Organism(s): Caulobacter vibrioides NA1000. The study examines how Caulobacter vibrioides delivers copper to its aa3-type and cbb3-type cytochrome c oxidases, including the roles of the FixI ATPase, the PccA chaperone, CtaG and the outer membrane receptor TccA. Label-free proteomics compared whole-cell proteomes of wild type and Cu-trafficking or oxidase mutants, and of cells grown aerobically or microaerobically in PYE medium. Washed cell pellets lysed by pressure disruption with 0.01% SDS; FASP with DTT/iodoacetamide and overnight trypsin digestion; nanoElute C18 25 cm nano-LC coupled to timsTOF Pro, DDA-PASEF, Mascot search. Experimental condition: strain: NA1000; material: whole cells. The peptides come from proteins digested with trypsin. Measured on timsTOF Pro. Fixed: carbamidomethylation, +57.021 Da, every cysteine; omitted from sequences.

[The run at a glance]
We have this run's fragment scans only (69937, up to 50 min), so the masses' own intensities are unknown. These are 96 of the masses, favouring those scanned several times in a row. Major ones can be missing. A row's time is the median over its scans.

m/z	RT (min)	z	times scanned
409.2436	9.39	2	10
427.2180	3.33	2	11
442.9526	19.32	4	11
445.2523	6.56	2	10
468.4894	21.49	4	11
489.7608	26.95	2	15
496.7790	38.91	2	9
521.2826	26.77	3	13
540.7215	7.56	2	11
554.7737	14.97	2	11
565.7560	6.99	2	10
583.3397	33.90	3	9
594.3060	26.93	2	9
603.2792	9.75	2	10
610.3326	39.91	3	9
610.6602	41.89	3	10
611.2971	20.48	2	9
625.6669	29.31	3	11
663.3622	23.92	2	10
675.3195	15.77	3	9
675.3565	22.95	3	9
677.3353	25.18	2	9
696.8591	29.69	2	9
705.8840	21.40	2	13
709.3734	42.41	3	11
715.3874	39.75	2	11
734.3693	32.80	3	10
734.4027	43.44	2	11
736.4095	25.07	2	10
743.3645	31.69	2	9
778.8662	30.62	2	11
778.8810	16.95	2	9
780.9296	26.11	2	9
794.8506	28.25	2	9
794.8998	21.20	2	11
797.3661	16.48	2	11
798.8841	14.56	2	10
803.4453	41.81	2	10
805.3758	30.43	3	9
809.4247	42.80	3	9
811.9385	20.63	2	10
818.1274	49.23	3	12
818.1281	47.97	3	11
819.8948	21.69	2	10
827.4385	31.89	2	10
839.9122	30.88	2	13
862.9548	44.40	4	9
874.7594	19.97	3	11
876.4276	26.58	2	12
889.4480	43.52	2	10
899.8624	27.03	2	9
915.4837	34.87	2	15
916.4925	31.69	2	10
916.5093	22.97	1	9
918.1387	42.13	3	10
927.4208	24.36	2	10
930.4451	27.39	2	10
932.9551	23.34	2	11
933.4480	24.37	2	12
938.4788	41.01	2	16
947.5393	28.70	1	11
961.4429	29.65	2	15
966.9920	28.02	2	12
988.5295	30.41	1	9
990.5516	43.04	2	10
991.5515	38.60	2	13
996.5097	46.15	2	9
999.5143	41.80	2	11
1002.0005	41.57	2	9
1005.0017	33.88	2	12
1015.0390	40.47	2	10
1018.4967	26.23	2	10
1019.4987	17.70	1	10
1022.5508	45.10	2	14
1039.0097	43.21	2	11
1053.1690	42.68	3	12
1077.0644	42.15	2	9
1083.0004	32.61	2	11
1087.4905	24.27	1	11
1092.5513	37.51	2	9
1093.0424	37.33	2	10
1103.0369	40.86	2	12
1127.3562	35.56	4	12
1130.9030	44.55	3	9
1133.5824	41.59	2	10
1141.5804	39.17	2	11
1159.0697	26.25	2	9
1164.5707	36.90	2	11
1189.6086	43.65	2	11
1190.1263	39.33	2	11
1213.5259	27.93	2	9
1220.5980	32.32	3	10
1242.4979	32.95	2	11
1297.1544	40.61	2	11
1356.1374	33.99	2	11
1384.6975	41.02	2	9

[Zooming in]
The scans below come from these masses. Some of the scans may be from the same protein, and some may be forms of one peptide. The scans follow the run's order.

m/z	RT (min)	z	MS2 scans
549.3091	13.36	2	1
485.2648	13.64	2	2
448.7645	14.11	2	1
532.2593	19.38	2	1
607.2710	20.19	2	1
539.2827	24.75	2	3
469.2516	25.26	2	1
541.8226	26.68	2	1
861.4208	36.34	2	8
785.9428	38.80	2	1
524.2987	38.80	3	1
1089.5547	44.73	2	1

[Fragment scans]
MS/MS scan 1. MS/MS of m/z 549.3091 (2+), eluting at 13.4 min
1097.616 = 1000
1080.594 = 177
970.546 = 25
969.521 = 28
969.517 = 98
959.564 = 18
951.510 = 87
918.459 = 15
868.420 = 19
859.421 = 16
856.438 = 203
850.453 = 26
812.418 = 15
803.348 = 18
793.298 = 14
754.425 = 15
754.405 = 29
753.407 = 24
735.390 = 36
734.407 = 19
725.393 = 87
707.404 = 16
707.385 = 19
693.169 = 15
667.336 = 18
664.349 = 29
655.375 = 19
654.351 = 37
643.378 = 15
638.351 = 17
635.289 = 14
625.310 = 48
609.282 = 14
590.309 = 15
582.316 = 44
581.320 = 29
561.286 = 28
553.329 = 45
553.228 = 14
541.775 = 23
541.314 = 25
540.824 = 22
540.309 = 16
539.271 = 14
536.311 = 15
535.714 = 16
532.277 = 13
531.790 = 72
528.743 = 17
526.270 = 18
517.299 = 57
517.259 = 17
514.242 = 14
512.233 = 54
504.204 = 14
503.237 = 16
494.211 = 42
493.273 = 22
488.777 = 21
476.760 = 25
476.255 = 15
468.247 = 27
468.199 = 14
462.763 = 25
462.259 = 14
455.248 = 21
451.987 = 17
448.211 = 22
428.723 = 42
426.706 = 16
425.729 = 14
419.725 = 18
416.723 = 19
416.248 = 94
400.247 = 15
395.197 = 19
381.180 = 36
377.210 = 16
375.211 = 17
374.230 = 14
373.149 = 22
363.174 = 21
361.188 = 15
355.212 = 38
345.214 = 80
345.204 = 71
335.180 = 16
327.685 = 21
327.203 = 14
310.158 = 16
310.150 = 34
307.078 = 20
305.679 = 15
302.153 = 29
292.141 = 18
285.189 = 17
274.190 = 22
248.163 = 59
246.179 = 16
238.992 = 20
Identified fragments:
m/z 1097.616: p
m/z 856.438: y8
m/z 969.517: y9
m/z 416.248: y4
m/z 951.510: b9
m/z 725.393: y7
m/z 345.214: y3
m/z 248.163: y2
m/z 517.299: y5
m/z 553.329: a5
m/z 428.723: y8 2+
m/z 355.212: b3-H2O
m/z 654.351: y6
m/z 735.390: b7-H2O
m/z 310.150: internal-AHT
m/z 664.349: b6-H2O
m/z 581.320: b5
m/z 850.453: b8
m/z 753.407: b7
m/z 327.685: y6 2+
m/z 416.723: b8-H2O 2+
m/z 707.385: y7-H2O
m/z 292.141: internal-AHT-H2O
m/z 377.210: b7 2+
m/z 540.309: p-H2O 2+
m/z 476.255: b9 2+
m/z 327.203: y3-H2O
m/z 425.729: b8 2+
Sequence: KLMAHTAPTK
Probability correct: 99%
Could also be: none in contention
Source protein: Aspartyl protease (CCNA_03098, A0A0H3CDY0)

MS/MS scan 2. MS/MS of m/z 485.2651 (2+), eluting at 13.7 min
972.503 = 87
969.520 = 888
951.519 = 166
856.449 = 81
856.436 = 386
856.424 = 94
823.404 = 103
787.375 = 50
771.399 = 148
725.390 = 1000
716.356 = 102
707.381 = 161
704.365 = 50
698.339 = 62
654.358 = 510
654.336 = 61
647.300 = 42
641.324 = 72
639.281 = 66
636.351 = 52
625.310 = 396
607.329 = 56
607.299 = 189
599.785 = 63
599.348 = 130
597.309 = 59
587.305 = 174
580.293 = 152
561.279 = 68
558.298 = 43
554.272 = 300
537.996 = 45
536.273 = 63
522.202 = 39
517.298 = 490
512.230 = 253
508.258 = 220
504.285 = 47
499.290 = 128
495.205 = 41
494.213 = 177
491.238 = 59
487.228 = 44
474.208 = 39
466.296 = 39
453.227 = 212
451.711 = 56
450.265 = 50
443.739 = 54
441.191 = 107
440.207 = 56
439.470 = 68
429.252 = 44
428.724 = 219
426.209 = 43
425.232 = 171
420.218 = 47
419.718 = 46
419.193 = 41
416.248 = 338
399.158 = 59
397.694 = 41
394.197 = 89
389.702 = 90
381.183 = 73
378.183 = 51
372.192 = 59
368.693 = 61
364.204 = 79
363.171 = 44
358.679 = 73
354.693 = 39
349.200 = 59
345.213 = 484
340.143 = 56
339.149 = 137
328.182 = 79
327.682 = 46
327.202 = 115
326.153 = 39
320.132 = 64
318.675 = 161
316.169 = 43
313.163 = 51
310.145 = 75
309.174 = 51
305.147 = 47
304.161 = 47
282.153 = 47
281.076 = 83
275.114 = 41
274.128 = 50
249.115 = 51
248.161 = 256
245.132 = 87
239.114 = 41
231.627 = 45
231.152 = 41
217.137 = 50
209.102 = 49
Relative to scan 1, the neutral mass is about 128.09 Da lighter. The peaks in common include that scan's y3, y4, y5, y6, y6 2+, y7, y8 and y8 2+. Moved by the same mass, divided by the ion's charge: that scan's b5 to 453.227 (b4 here), b7 to 625.310 (b6 here), b7 2+ to 313.163 (b6 2+ here), b9 to 823.404 (b8 here).
Identified fragments:
m/z 725.390: y7
m/z 969.520: p
m/z 654.358: y6
m/z 517.298: y5
m/z 345.213: y3
m/z 625.310: b6
m/z 856.436: y8
m/z 416.248: y4
m/z 554.272: b5
m/z 248.161: y2
m/z 428.724: y8 2+
m/z 453.227: b4
m/z 607.299: b6-H2O
m/z 425.232: a4
m/z 318.675: y6-H2O 2+
m/z 707.381: y7-H2O
m/z 499.290: y5-H2O
m/z 327.202: y3-H2O
m/z 441.191: internal-MAHT
m/z 823.404: b8
m/z 245.132: b2
m/z 328.182: y3-NH3
m/z 536.273: b5-H2O
m/z 340.143: internal-MAH
m/z 636.351: y6-H2O
m/z 313.163: b6 2+
m/z 704.365: b7-H2O
m/z 217.137: a2
m/z 209.102: internal-AH
m/z 304.161: b6-H2O 2+
m/z 420.218: y8-H2O 2+ isotope
m/z 327.682: y6 2+
m/z 419.718: y8-H2O 2+
m/z 316.169: b3
m/z 239.114: internal-HT
m/z 354.693: y7-NH3 2+
Sequence: LMAHTAPTK
Probability correct: 99%
Could also be: none in contention
Source protein: Aspartyl protease (CCNA_03098, A0A0H3CDY0)

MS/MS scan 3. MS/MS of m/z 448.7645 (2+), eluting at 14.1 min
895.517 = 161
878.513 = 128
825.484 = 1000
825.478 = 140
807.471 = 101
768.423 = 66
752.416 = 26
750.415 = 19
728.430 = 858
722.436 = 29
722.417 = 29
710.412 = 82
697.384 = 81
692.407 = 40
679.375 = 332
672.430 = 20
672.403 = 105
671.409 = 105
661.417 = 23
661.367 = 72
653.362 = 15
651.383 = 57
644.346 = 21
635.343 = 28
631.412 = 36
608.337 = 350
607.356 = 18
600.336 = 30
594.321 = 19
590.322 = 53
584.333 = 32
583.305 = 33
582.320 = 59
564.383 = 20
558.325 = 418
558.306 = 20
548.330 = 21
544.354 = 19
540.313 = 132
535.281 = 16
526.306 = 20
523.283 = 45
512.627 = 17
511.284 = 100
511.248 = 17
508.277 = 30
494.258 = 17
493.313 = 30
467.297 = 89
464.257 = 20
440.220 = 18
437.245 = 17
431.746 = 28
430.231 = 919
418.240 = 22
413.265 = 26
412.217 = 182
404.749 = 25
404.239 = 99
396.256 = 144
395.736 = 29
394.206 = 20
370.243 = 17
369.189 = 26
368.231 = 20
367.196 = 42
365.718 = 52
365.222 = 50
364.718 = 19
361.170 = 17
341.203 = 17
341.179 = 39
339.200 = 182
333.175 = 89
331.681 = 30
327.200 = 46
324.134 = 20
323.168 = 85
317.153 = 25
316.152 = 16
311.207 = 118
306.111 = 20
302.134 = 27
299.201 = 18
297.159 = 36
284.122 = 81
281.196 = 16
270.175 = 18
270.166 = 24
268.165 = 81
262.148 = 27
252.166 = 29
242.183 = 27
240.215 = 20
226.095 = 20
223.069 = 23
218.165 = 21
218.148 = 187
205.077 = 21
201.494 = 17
Identified fragments:
m/z 825.484: y8
m/z 430.231: y4
m/z 728.430: y7
m/z 558.325: y5
m/z 608.337: internal-PGLKPD
m/z 679.375: b7
m/z 218.148: y2
m/z 412.217: y4-H2O
m/z 339.200: b4
m/z 540.313: y5-H2O
m/z 311.207: a4
m/z 671.409: y6
m/z 807.471: y8-H2O
m/z 404.239: y8-H2O 2+
m/z 333.175: y3
m/z 467.297: b5
m/z 710.412: y7-H2O
m/z 268.165: internal-PGL
m/z 284.122: internal-PDA
m/z 661.367: b7-H2O
m/z 651.383: a7
m/z 327.200: y6-H2O 2+
m/z 367.196: b8-NH3 2+
m/z 341.179: internal-KPD
m/z 331.681: b7-NH3 2+
m/z 493.313: internal-PGLKP
m/z 722.417: a8
m/z 364.718: y7 2+
m/z 750.415: b8
m/z 316.152: y3-NH3
Sequence: APGLKPDAK
Probability correct: 99%
Could also be: none in contention
Source protein: Aspartyl protease (CCNA_03098, A0A0H3CDY0)

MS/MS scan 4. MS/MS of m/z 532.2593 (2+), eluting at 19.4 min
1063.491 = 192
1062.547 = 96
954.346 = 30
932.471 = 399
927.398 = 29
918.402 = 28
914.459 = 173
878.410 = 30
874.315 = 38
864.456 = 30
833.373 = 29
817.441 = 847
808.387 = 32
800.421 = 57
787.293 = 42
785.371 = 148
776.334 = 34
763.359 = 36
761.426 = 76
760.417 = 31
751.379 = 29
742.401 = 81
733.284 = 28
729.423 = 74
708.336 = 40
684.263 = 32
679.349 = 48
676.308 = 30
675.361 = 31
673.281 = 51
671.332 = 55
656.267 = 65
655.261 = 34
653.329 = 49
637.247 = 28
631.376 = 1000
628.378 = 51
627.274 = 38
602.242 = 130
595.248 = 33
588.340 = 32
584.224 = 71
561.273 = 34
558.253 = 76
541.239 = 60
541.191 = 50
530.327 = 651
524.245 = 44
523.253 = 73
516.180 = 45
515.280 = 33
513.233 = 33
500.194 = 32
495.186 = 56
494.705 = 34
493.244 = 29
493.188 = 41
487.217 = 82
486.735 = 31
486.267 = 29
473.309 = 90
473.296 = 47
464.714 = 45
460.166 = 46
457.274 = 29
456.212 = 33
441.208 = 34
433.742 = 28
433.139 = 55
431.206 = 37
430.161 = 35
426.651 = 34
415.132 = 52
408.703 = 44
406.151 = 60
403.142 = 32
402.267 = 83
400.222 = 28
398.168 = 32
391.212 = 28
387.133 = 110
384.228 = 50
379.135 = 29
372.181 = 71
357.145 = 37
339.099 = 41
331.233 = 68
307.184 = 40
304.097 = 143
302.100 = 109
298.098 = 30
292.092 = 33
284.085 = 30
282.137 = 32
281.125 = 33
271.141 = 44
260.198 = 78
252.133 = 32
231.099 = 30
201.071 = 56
Identified fragments:
m/z 631.376: y7
m/z 817.441: y9
m/z 530.327: y6
m/z 932.471: y10
m/z 914.459: y10-H2O
m/z 304.097: b3
m/z 302.100: internal-DGE
m/z 473.309: y5
m/z 402.267: y4
m/z 742.401: y8-H2O
m/z 260.198: y2
m/z 523.253: p-H2O 2+
m/z 331.233: y3
m/z 800.421: y9-NH3
m/z 433.139: b4
m/z 415.132: b4-H2O
m/z 516.180: b5-H2O
m/z 271.141: internal-GAAA
m/z 307.184: y7-H2O 2+
m/z 760.417: y8
m/z 231.099: internal-ET
m/z 284.085: internal-DGE-H2O
m/z 400.222: y9-H2O 2+
m/z 733.284: b8
Sequence: MDGETGAAAIK
Probability correct: 99%
Could also be: none in contention
Source protein: Uncharacterized protein (CCNA_01125, A0A0H3C8Q0)

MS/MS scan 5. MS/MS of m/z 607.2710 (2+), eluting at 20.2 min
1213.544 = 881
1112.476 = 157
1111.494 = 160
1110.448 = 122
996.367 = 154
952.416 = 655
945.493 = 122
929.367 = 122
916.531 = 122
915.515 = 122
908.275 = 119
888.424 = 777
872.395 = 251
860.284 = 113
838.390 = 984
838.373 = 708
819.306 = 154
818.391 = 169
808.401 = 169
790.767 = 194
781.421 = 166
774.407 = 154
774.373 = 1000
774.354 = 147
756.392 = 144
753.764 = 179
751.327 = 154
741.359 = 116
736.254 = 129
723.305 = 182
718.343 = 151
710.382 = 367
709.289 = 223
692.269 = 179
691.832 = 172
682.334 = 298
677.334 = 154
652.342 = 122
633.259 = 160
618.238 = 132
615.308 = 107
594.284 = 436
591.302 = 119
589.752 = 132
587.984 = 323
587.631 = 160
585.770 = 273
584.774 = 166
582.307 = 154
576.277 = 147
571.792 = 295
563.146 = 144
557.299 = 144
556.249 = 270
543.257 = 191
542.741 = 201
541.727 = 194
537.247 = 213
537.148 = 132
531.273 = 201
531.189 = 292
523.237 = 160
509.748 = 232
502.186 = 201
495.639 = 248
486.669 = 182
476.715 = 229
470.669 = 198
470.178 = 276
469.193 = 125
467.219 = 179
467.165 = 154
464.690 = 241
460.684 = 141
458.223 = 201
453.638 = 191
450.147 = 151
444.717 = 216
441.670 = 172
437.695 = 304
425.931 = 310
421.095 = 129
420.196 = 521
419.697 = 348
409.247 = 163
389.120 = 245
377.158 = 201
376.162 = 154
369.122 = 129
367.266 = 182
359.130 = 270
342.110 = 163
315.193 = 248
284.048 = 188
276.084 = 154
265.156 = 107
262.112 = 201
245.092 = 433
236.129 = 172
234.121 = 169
Identified fragments:
m/z 774.373: y8-CH4SO
m/z 888.424: y9-CH4SO
m/z 838.373: y8
m/z 952.416: y9
m/z 594.284: y6
m/z 245.092: b2-NH3
m/z 419.697: y8 2+
m/z 359.130: b3-NH3
m/z 556.249: b5-CH4SO
m/z 476.715: y9 2+
m/z 444.717: y9-CH4SO 2+
m/z 541.727: y10-NH3 2+
m/z 723.305: y7-H2O
m/z 234.121: a2
m/z 376.162: b3
m/z 576.277: y6-H2O
Sequence: NFNPM(ox)M(ox)ATAGK
Probability correct: 90%
Could also be: none in contention
Source protein: Succinyl-CoA:3-ketoacid-coenzyme A transferase subunit A (CCNA_00206, A0A0H3C5D7)

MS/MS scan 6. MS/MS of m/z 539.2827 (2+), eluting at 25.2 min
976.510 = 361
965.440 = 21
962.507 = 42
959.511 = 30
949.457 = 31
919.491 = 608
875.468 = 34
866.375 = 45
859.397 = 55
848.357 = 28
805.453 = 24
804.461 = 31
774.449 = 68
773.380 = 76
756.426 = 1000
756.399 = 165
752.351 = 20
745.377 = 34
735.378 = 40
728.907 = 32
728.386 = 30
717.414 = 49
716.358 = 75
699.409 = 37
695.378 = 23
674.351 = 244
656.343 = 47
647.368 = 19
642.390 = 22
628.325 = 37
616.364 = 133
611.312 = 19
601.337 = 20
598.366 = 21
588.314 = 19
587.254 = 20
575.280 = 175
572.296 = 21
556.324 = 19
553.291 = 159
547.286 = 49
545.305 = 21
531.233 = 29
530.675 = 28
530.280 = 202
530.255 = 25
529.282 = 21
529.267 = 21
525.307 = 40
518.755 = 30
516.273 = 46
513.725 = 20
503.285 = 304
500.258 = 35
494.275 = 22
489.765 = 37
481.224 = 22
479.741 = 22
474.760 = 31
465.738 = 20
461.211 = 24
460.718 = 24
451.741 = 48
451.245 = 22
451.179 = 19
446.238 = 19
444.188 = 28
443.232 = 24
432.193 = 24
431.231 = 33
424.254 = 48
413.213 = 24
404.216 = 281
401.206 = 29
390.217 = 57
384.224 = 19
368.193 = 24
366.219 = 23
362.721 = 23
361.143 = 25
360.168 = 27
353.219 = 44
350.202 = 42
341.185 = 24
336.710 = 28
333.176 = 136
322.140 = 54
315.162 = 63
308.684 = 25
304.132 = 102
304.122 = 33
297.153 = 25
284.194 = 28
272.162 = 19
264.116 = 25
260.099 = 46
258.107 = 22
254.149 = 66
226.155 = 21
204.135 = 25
Identified fragments:
m/z 756.426: y8
m/z 919.491: y9
m/z 976.510: y10
m/z 503.285: y5
m/z 404.216: y4
m/z 674.351: b7
m/z 530.280: p-H2O 2+
m/z 575.280: b6
m/z 333.176: y3
m/z 616.364: y6
m/z 304.132: b3-H2O
m/z 254.149: internal-GT(-h2o)L
m/z 315.162: y3-H2O
m/z 322.140: b3
m/z 547.286: a6
m/z 451.741: y9-NH3 2+
m/z 656.343: b7-H2O
m/z 353.219: internal-GT(-h2o)LV
m/z 350.202: y7 2+
m/z 699.409: y7
m/z 745.377: b8
m/z 444.188: b5-H2O
m/z 284.194: internal-LVA
m/z 204.135: y2
m/z 308.684: y6 2+
m/z 451.245: y9-H2O 2+
m/z 258.107: internal-AEG
m/z 598.366: y6-H2O
Sequence: TGYGT(-h2o)LVAEGK
Probability correct: 65%
Could also be: none in contention
Source protein: Succinyl-CoA:3-ketoacid-coenzyme A transferase subunit A (CCNA_00206, A0A0H3C5D7), if the peptide is right

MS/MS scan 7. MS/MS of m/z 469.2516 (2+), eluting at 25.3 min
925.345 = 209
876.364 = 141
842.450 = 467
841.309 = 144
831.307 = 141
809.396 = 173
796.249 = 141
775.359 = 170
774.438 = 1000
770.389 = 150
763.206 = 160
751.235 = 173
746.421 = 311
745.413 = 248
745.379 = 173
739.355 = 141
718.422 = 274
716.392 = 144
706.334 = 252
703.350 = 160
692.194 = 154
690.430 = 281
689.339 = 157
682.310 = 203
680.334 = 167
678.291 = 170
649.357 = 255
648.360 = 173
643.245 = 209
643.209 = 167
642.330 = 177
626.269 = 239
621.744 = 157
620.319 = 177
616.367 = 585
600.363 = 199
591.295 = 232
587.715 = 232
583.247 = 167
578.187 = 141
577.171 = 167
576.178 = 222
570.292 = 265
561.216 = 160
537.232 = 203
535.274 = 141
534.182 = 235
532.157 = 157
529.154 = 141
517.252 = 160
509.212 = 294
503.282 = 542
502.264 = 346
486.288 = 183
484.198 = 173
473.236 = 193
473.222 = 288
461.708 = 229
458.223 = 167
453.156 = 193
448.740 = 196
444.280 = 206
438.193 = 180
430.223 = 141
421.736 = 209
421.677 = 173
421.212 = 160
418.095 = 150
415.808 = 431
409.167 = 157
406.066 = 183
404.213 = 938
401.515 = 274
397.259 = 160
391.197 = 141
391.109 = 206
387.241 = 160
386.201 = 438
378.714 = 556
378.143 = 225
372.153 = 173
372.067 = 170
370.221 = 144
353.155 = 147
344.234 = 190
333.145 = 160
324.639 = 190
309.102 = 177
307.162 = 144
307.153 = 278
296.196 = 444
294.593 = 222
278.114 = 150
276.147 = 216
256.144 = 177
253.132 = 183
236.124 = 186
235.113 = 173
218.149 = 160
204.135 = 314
Identified fragments:
m/z 774.438: y8
m/z 404.213: y4
m/z 616.367: y6
m/z 378.714: y8-H2O 2+
m/z 503.282: y5
m/z 386.201: y4-H2O
m/z 204.135: y2
Sequence: YGTLVAEGK
Probability correct: 99%
Could also be: none in contention
Source protein: Succinyl-CoA:3-ketoacid-coenzyme A transferase subunit A (CCNA_00206, A0A0H3C5D7)

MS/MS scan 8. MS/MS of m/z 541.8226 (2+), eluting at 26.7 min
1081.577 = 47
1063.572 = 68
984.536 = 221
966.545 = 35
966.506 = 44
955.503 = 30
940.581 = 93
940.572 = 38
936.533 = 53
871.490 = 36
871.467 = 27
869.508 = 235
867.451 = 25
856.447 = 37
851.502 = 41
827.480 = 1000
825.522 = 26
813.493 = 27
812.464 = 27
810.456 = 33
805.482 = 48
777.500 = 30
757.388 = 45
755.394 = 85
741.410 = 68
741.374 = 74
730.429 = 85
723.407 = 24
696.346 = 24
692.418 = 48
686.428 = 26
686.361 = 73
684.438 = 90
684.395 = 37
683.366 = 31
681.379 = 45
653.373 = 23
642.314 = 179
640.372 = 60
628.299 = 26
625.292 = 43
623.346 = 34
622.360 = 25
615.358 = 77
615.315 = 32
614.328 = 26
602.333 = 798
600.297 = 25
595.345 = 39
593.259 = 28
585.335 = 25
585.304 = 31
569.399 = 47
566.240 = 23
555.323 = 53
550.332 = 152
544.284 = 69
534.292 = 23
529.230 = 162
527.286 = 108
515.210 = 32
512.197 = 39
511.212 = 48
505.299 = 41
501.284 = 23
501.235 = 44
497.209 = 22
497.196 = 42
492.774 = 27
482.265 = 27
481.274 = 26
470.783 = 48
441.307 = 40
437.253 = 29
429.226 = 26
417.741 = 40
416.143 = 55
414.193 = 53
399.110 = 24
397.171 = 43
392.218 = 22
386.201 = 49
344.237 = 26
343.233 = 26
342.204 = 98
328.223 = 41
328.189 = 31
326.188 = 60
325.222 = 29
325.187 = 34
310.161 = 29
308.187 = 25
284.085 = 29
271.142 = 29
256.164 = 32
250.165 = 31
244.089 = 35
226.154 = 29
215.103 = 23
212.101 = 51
Identified fragments:
m/z 827.480: y7
m/z 602.333: y5
m/z 550.332: internal-PKPNL
m/z 730.429: y6
m/z 936.533: b9
m/z 470.783: y8 2+
m/z 805.482: b8
m/z 692.418: b7
m/z 681.379: internal-PKPNLM
m/z 940.572: y8
m/z 325.187: internal-PNL
m/z 810.456: y7-NH3
m/z 256.164: b3
m/z 585.304: y5-NH3
m/z 777.500: a8
m/z 437.253: internal-PKPN
Sequence: AAIPKPNLMK
Probability correct: 99%
Could also be: none in contention
Source protein: Uncharacterized protein (CCNA_01125, A0A0H3C8Q0)

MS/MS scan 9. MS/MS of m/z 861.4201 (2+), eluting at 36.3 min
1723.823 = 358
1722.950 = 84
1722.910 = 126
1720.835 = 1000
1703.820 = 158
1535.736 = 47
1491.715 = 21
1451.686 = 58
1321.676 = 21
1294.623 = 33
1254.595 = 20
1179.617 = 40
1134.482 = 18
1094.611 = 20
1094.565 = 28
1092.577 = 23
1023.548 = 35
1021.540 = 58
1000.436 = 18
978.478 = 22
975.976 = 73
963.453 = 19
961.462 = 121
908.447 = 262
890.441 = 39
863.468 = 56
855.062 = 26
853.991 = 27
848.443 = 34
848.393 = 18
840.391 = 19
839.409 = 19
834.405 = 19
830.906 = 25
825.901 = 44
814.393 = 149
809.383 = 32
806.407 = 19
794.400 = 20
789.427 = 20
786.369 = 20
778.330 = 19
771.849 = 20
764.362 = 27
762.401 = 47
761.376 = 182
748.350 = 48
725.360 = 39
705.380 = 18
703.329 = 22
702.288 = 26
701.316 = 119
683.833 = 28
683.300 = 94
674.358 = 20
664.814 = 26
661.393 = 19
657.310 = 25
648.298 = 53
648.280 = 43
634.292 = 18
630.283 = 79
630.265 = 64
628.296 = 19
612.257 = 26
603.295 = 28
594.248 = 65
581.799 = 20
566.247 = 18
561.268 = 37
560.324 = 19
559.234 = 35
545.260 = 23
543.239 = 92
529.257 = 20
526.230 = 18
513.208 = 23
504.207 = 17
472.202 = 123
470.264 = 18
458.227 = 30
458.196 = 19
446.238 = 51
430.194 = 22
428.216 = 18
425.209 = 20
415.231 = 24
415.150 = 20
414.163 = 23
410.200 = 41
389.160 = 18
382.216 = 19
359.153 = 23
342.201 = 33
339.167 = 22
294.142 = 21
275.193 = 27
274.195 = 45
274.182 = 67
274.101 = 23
Identified fragments:
m/z 908.447: y7
m/z 761.376: y6
m/z 814.393: b8
m/z 961.462: b9
m/z 683.300: b12 2+
m/z 825.901: y14 2+
m/z 890.441: y7-H2O
m/z 545.260: b10 2+
Sequence: ADAVREATFQM(ox)ELPK
Probability correct: 80%
Could also be: none in contention
Source protein: Inter-alpha-trypsin inhibitor heavy chain H4 (ITIH4, Q3T052, Bos taurus), a common contaminant, if the peptide is right

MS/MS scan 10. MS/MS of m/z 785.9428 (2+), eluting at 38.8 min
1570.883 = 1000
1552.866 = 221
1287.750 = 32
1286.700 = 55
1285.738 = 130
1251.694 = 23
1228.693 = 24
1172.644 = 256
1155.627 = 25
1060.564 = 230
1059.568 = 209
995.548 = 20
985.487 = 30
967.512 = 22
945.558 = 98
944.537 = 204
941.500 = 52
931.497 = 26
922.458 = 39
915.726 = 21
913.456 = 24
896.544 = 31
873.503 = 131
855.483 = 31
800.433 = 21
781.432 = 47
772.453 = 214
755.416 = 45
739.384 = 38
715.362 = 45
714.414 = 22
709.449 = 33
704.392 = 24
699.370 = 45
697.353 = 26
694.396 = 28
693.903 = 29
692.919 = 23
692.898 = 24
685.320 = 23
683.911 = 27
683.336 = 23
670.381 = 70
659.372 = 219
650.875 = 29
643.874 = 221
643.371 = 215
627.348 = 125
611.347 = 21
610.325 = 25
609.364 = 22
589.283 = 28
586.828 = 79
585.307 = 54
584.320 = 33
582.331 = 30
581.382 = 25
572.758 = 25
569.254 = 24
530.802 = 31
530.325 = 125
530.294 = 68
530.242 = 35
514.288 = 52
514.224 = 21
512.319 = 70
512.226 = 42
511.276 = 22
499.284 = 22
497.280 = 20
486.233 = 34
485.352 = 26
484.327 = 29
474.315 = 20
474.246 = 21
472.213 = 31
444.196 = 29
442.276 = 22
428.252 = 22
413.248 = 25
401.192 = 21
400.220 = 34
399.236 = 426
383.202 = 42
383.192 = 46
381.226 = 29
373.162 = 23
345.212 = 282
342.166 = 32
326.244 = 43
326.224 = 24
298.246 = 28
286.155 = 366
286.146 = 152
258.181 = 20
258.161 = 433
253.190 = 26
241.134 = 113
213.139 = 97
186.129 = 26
Identified fragments:
m/z 1570.883: p
m/z 258.161: a2
m/z 399.236: b3
m/z 286.155: b2
m/z 345.212: y3
m/z 1172.644: y11
m/z 1060.564: y10 isotope
m/z 643.874: y12 2+ isotope
m/z 659.372: y6
m/z 643.371: y12 2+
m/z 772.453: y7
m/z 1059.568: y10
m/z 944.537: y9
m/z 873.503: y8
m/z 1285.738: y12
m/z 530.325: y5
m/z 627.348: b5
m/z 586.828: y11 2+
m/z 512.319: b4
m/z 530.294: y10 2+
m/z 781.432: b7-H2O
m/z 755.416: y7-NH3
m/z 326.244: internal-VLL
m/z 855.483: y8-H2O
m/z 381.226: b3-H2O
m/z 484.327: a4
m/z 683.911: y13-H2O 2+
m/z 1155.627: y11-NH3
m/z 692.898: y13 2+
m/z 428.252: y8-H2O 2+
Sequence: WVLLDATLEGKPTK
Probability correct: 99%
Could also be: none in contention
Source protein: Aspartyl protease (CCNA_03098, A0A0H3CDY0)

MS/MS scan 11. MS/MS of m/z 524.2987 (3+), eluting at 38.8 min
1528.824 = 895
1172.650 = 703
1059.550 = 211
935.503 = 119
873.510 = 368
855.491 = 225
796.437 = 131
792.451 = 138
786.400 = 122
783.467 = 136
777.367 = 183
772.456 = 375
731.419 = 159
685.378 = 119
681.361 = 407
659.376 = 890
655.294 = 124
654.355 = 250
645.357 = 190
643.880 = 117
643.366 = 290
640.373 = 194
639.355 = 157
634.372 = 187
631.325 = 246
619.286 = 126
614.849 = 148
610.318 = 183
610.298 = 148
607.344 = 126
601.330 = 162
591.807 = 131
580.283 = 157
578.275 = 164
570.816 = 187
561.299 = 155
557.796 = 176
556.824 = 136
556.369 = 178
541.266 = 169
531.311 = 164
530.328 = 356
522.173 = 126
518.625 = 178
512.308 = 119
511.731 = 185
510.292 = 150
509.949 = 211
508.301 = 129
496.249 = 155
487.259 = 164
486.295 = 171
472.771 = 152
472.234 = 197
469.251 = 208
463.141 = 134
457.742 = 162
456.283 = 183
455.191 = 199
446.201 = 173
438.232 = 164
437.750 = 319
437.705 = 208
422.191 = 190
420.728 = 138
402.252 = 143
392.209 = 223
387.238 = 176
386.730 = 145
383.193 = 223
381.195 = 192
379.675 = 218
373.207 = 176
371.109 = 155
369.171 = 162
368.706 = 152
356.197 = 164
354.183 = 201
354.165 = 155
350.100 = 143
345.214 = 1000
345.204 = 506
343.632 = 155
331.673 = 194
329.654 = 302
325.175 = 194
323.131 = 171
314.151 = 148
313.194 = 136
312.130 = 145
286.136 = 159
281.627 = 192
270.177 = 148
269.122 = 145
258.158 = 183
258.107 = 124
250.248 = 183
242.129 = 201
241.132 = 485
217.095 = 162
The same neutral mass as scan 10, in a different charge state and at about the same time. The peaks in common include scan 10's y3, y5, y6, y7, y8, y10, y11 and y12 2+.
Identified fragments:
m/z 345.214: y3
m/z 659.376: y6
m/z 1172.650: y11
m/z 772.456: y7
m/z 873.510: y8
m/z 530.328: y5
m/z 643.366: y12 2+
m/z 855.491: y8-H2O
m/z 1059.550: y10
m/z 634.372: y12-H2O 2+
m/z 258.158: a2
m/z 456.283: y4-NH3
m/z 518.625: p-NH3 3+
m/z 472.771: y9 2+
m/z 386.730: y7 2+
Sequence: WVLLDATLEGKPTK
Probability correct: 99%
Could also be: none in contention
Source protein: Aspartyl protease (CCNA_03098, A0A0H3CDY0)

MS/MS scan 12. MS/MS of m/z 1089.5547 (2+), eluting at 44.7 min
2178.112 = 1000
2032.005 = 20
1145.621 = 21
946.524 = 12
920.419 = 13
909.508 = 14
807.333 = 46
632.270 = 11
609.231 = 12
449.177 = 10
Identified fragments:
m/z 2178.112: p
m/z 807.333: b8
m/z 1145.621: y11
m/z 2032.005: b20
m/z 909.508: y17 2+
m/z 920.419: b9
m/z 946.524: y9
Sequence: MGGDEFAVLLAQADKETALAK
Probability correct: 90%
Could also be: none in contention
Source protein: diguanylate cyclase (dgcA, A0A0H3CCZ8)

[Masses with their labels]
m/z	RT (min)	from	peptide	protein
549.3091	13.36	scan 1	KLMAHTAPTK	Aspartyl protease (A0A0H3CDY0)
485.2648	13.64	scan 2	LMAHTAPTK	Aspartyl protease (A0A0H3CDY0)
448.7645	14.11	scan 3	APGLKPDAK	Aspartyl protease (A0A0H3CDY0)
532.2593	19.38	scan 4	MDGETGAAAIK	Uncharacterized protein (A0A0H3C8Q0)
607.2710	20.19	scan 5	NFNPM(ox)M(ox)ATAGK	Succinyl-CoA:3-ketoacid-coenzyme A transferase subunit A (A0A0H3C5D7)
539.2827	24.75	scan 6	TGYGT(-h2o)LVAEGK (uncertain)	Succinyl-CoA:3-ketoacid-coenzyme A transferase subunit A (A0A0H3C5D7), if the peptide is right
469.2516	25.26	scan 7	YGTLVAEGK	Succinyl-CoA:3-ketoacid-coenzyme A transferase subunit A (A0A0H3C5D7)
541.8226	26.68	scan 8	AAIPKPNLMK	Uncharacterized protein (A0A0H3C8Q0)
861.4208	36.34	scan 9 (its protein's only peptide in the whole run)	ADAVREATFQM(ox)ELPK (uncertain)	ITIH4 of Bos taurus, a contaminant, if the peptide is right (rests on one peptide)
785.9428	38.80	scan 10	WVLLDATLEGKPTK	Aspartyl protease (A0A0H3CDY0)
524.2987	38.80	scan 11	WVLLDATLEGKPTK	Aspartyl protease (A0A0H3CDY0)
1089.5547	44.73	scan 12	MGGDEFAVLLAQADKETALAK	dgcA

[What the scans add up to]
- Scans 1, 2, 3, 10 and 11: 4 peptides of Aspartyl protease (CCNA_03098, A0A0H3CDY0). These scans cover residues 97-105, 192-205 and 244-253 of its 316 residues.
- Scans 4 and 8: 2 peptides of Uncharacterized protein (CCNA_01125, A0A0H3C8Q0). These scans cover residues 27-37 and 147-156 of its 159 residues.
- Scans 5 and 7: 2 peptides of Succinyl-CoA:3-ketoacid-coenzyme A transferase subunit A (CCNA_00206, A0A0H3C5D7). These scans cover residues 125-133 and 175-185 of its 236 residues. Scan 6 may belong here too.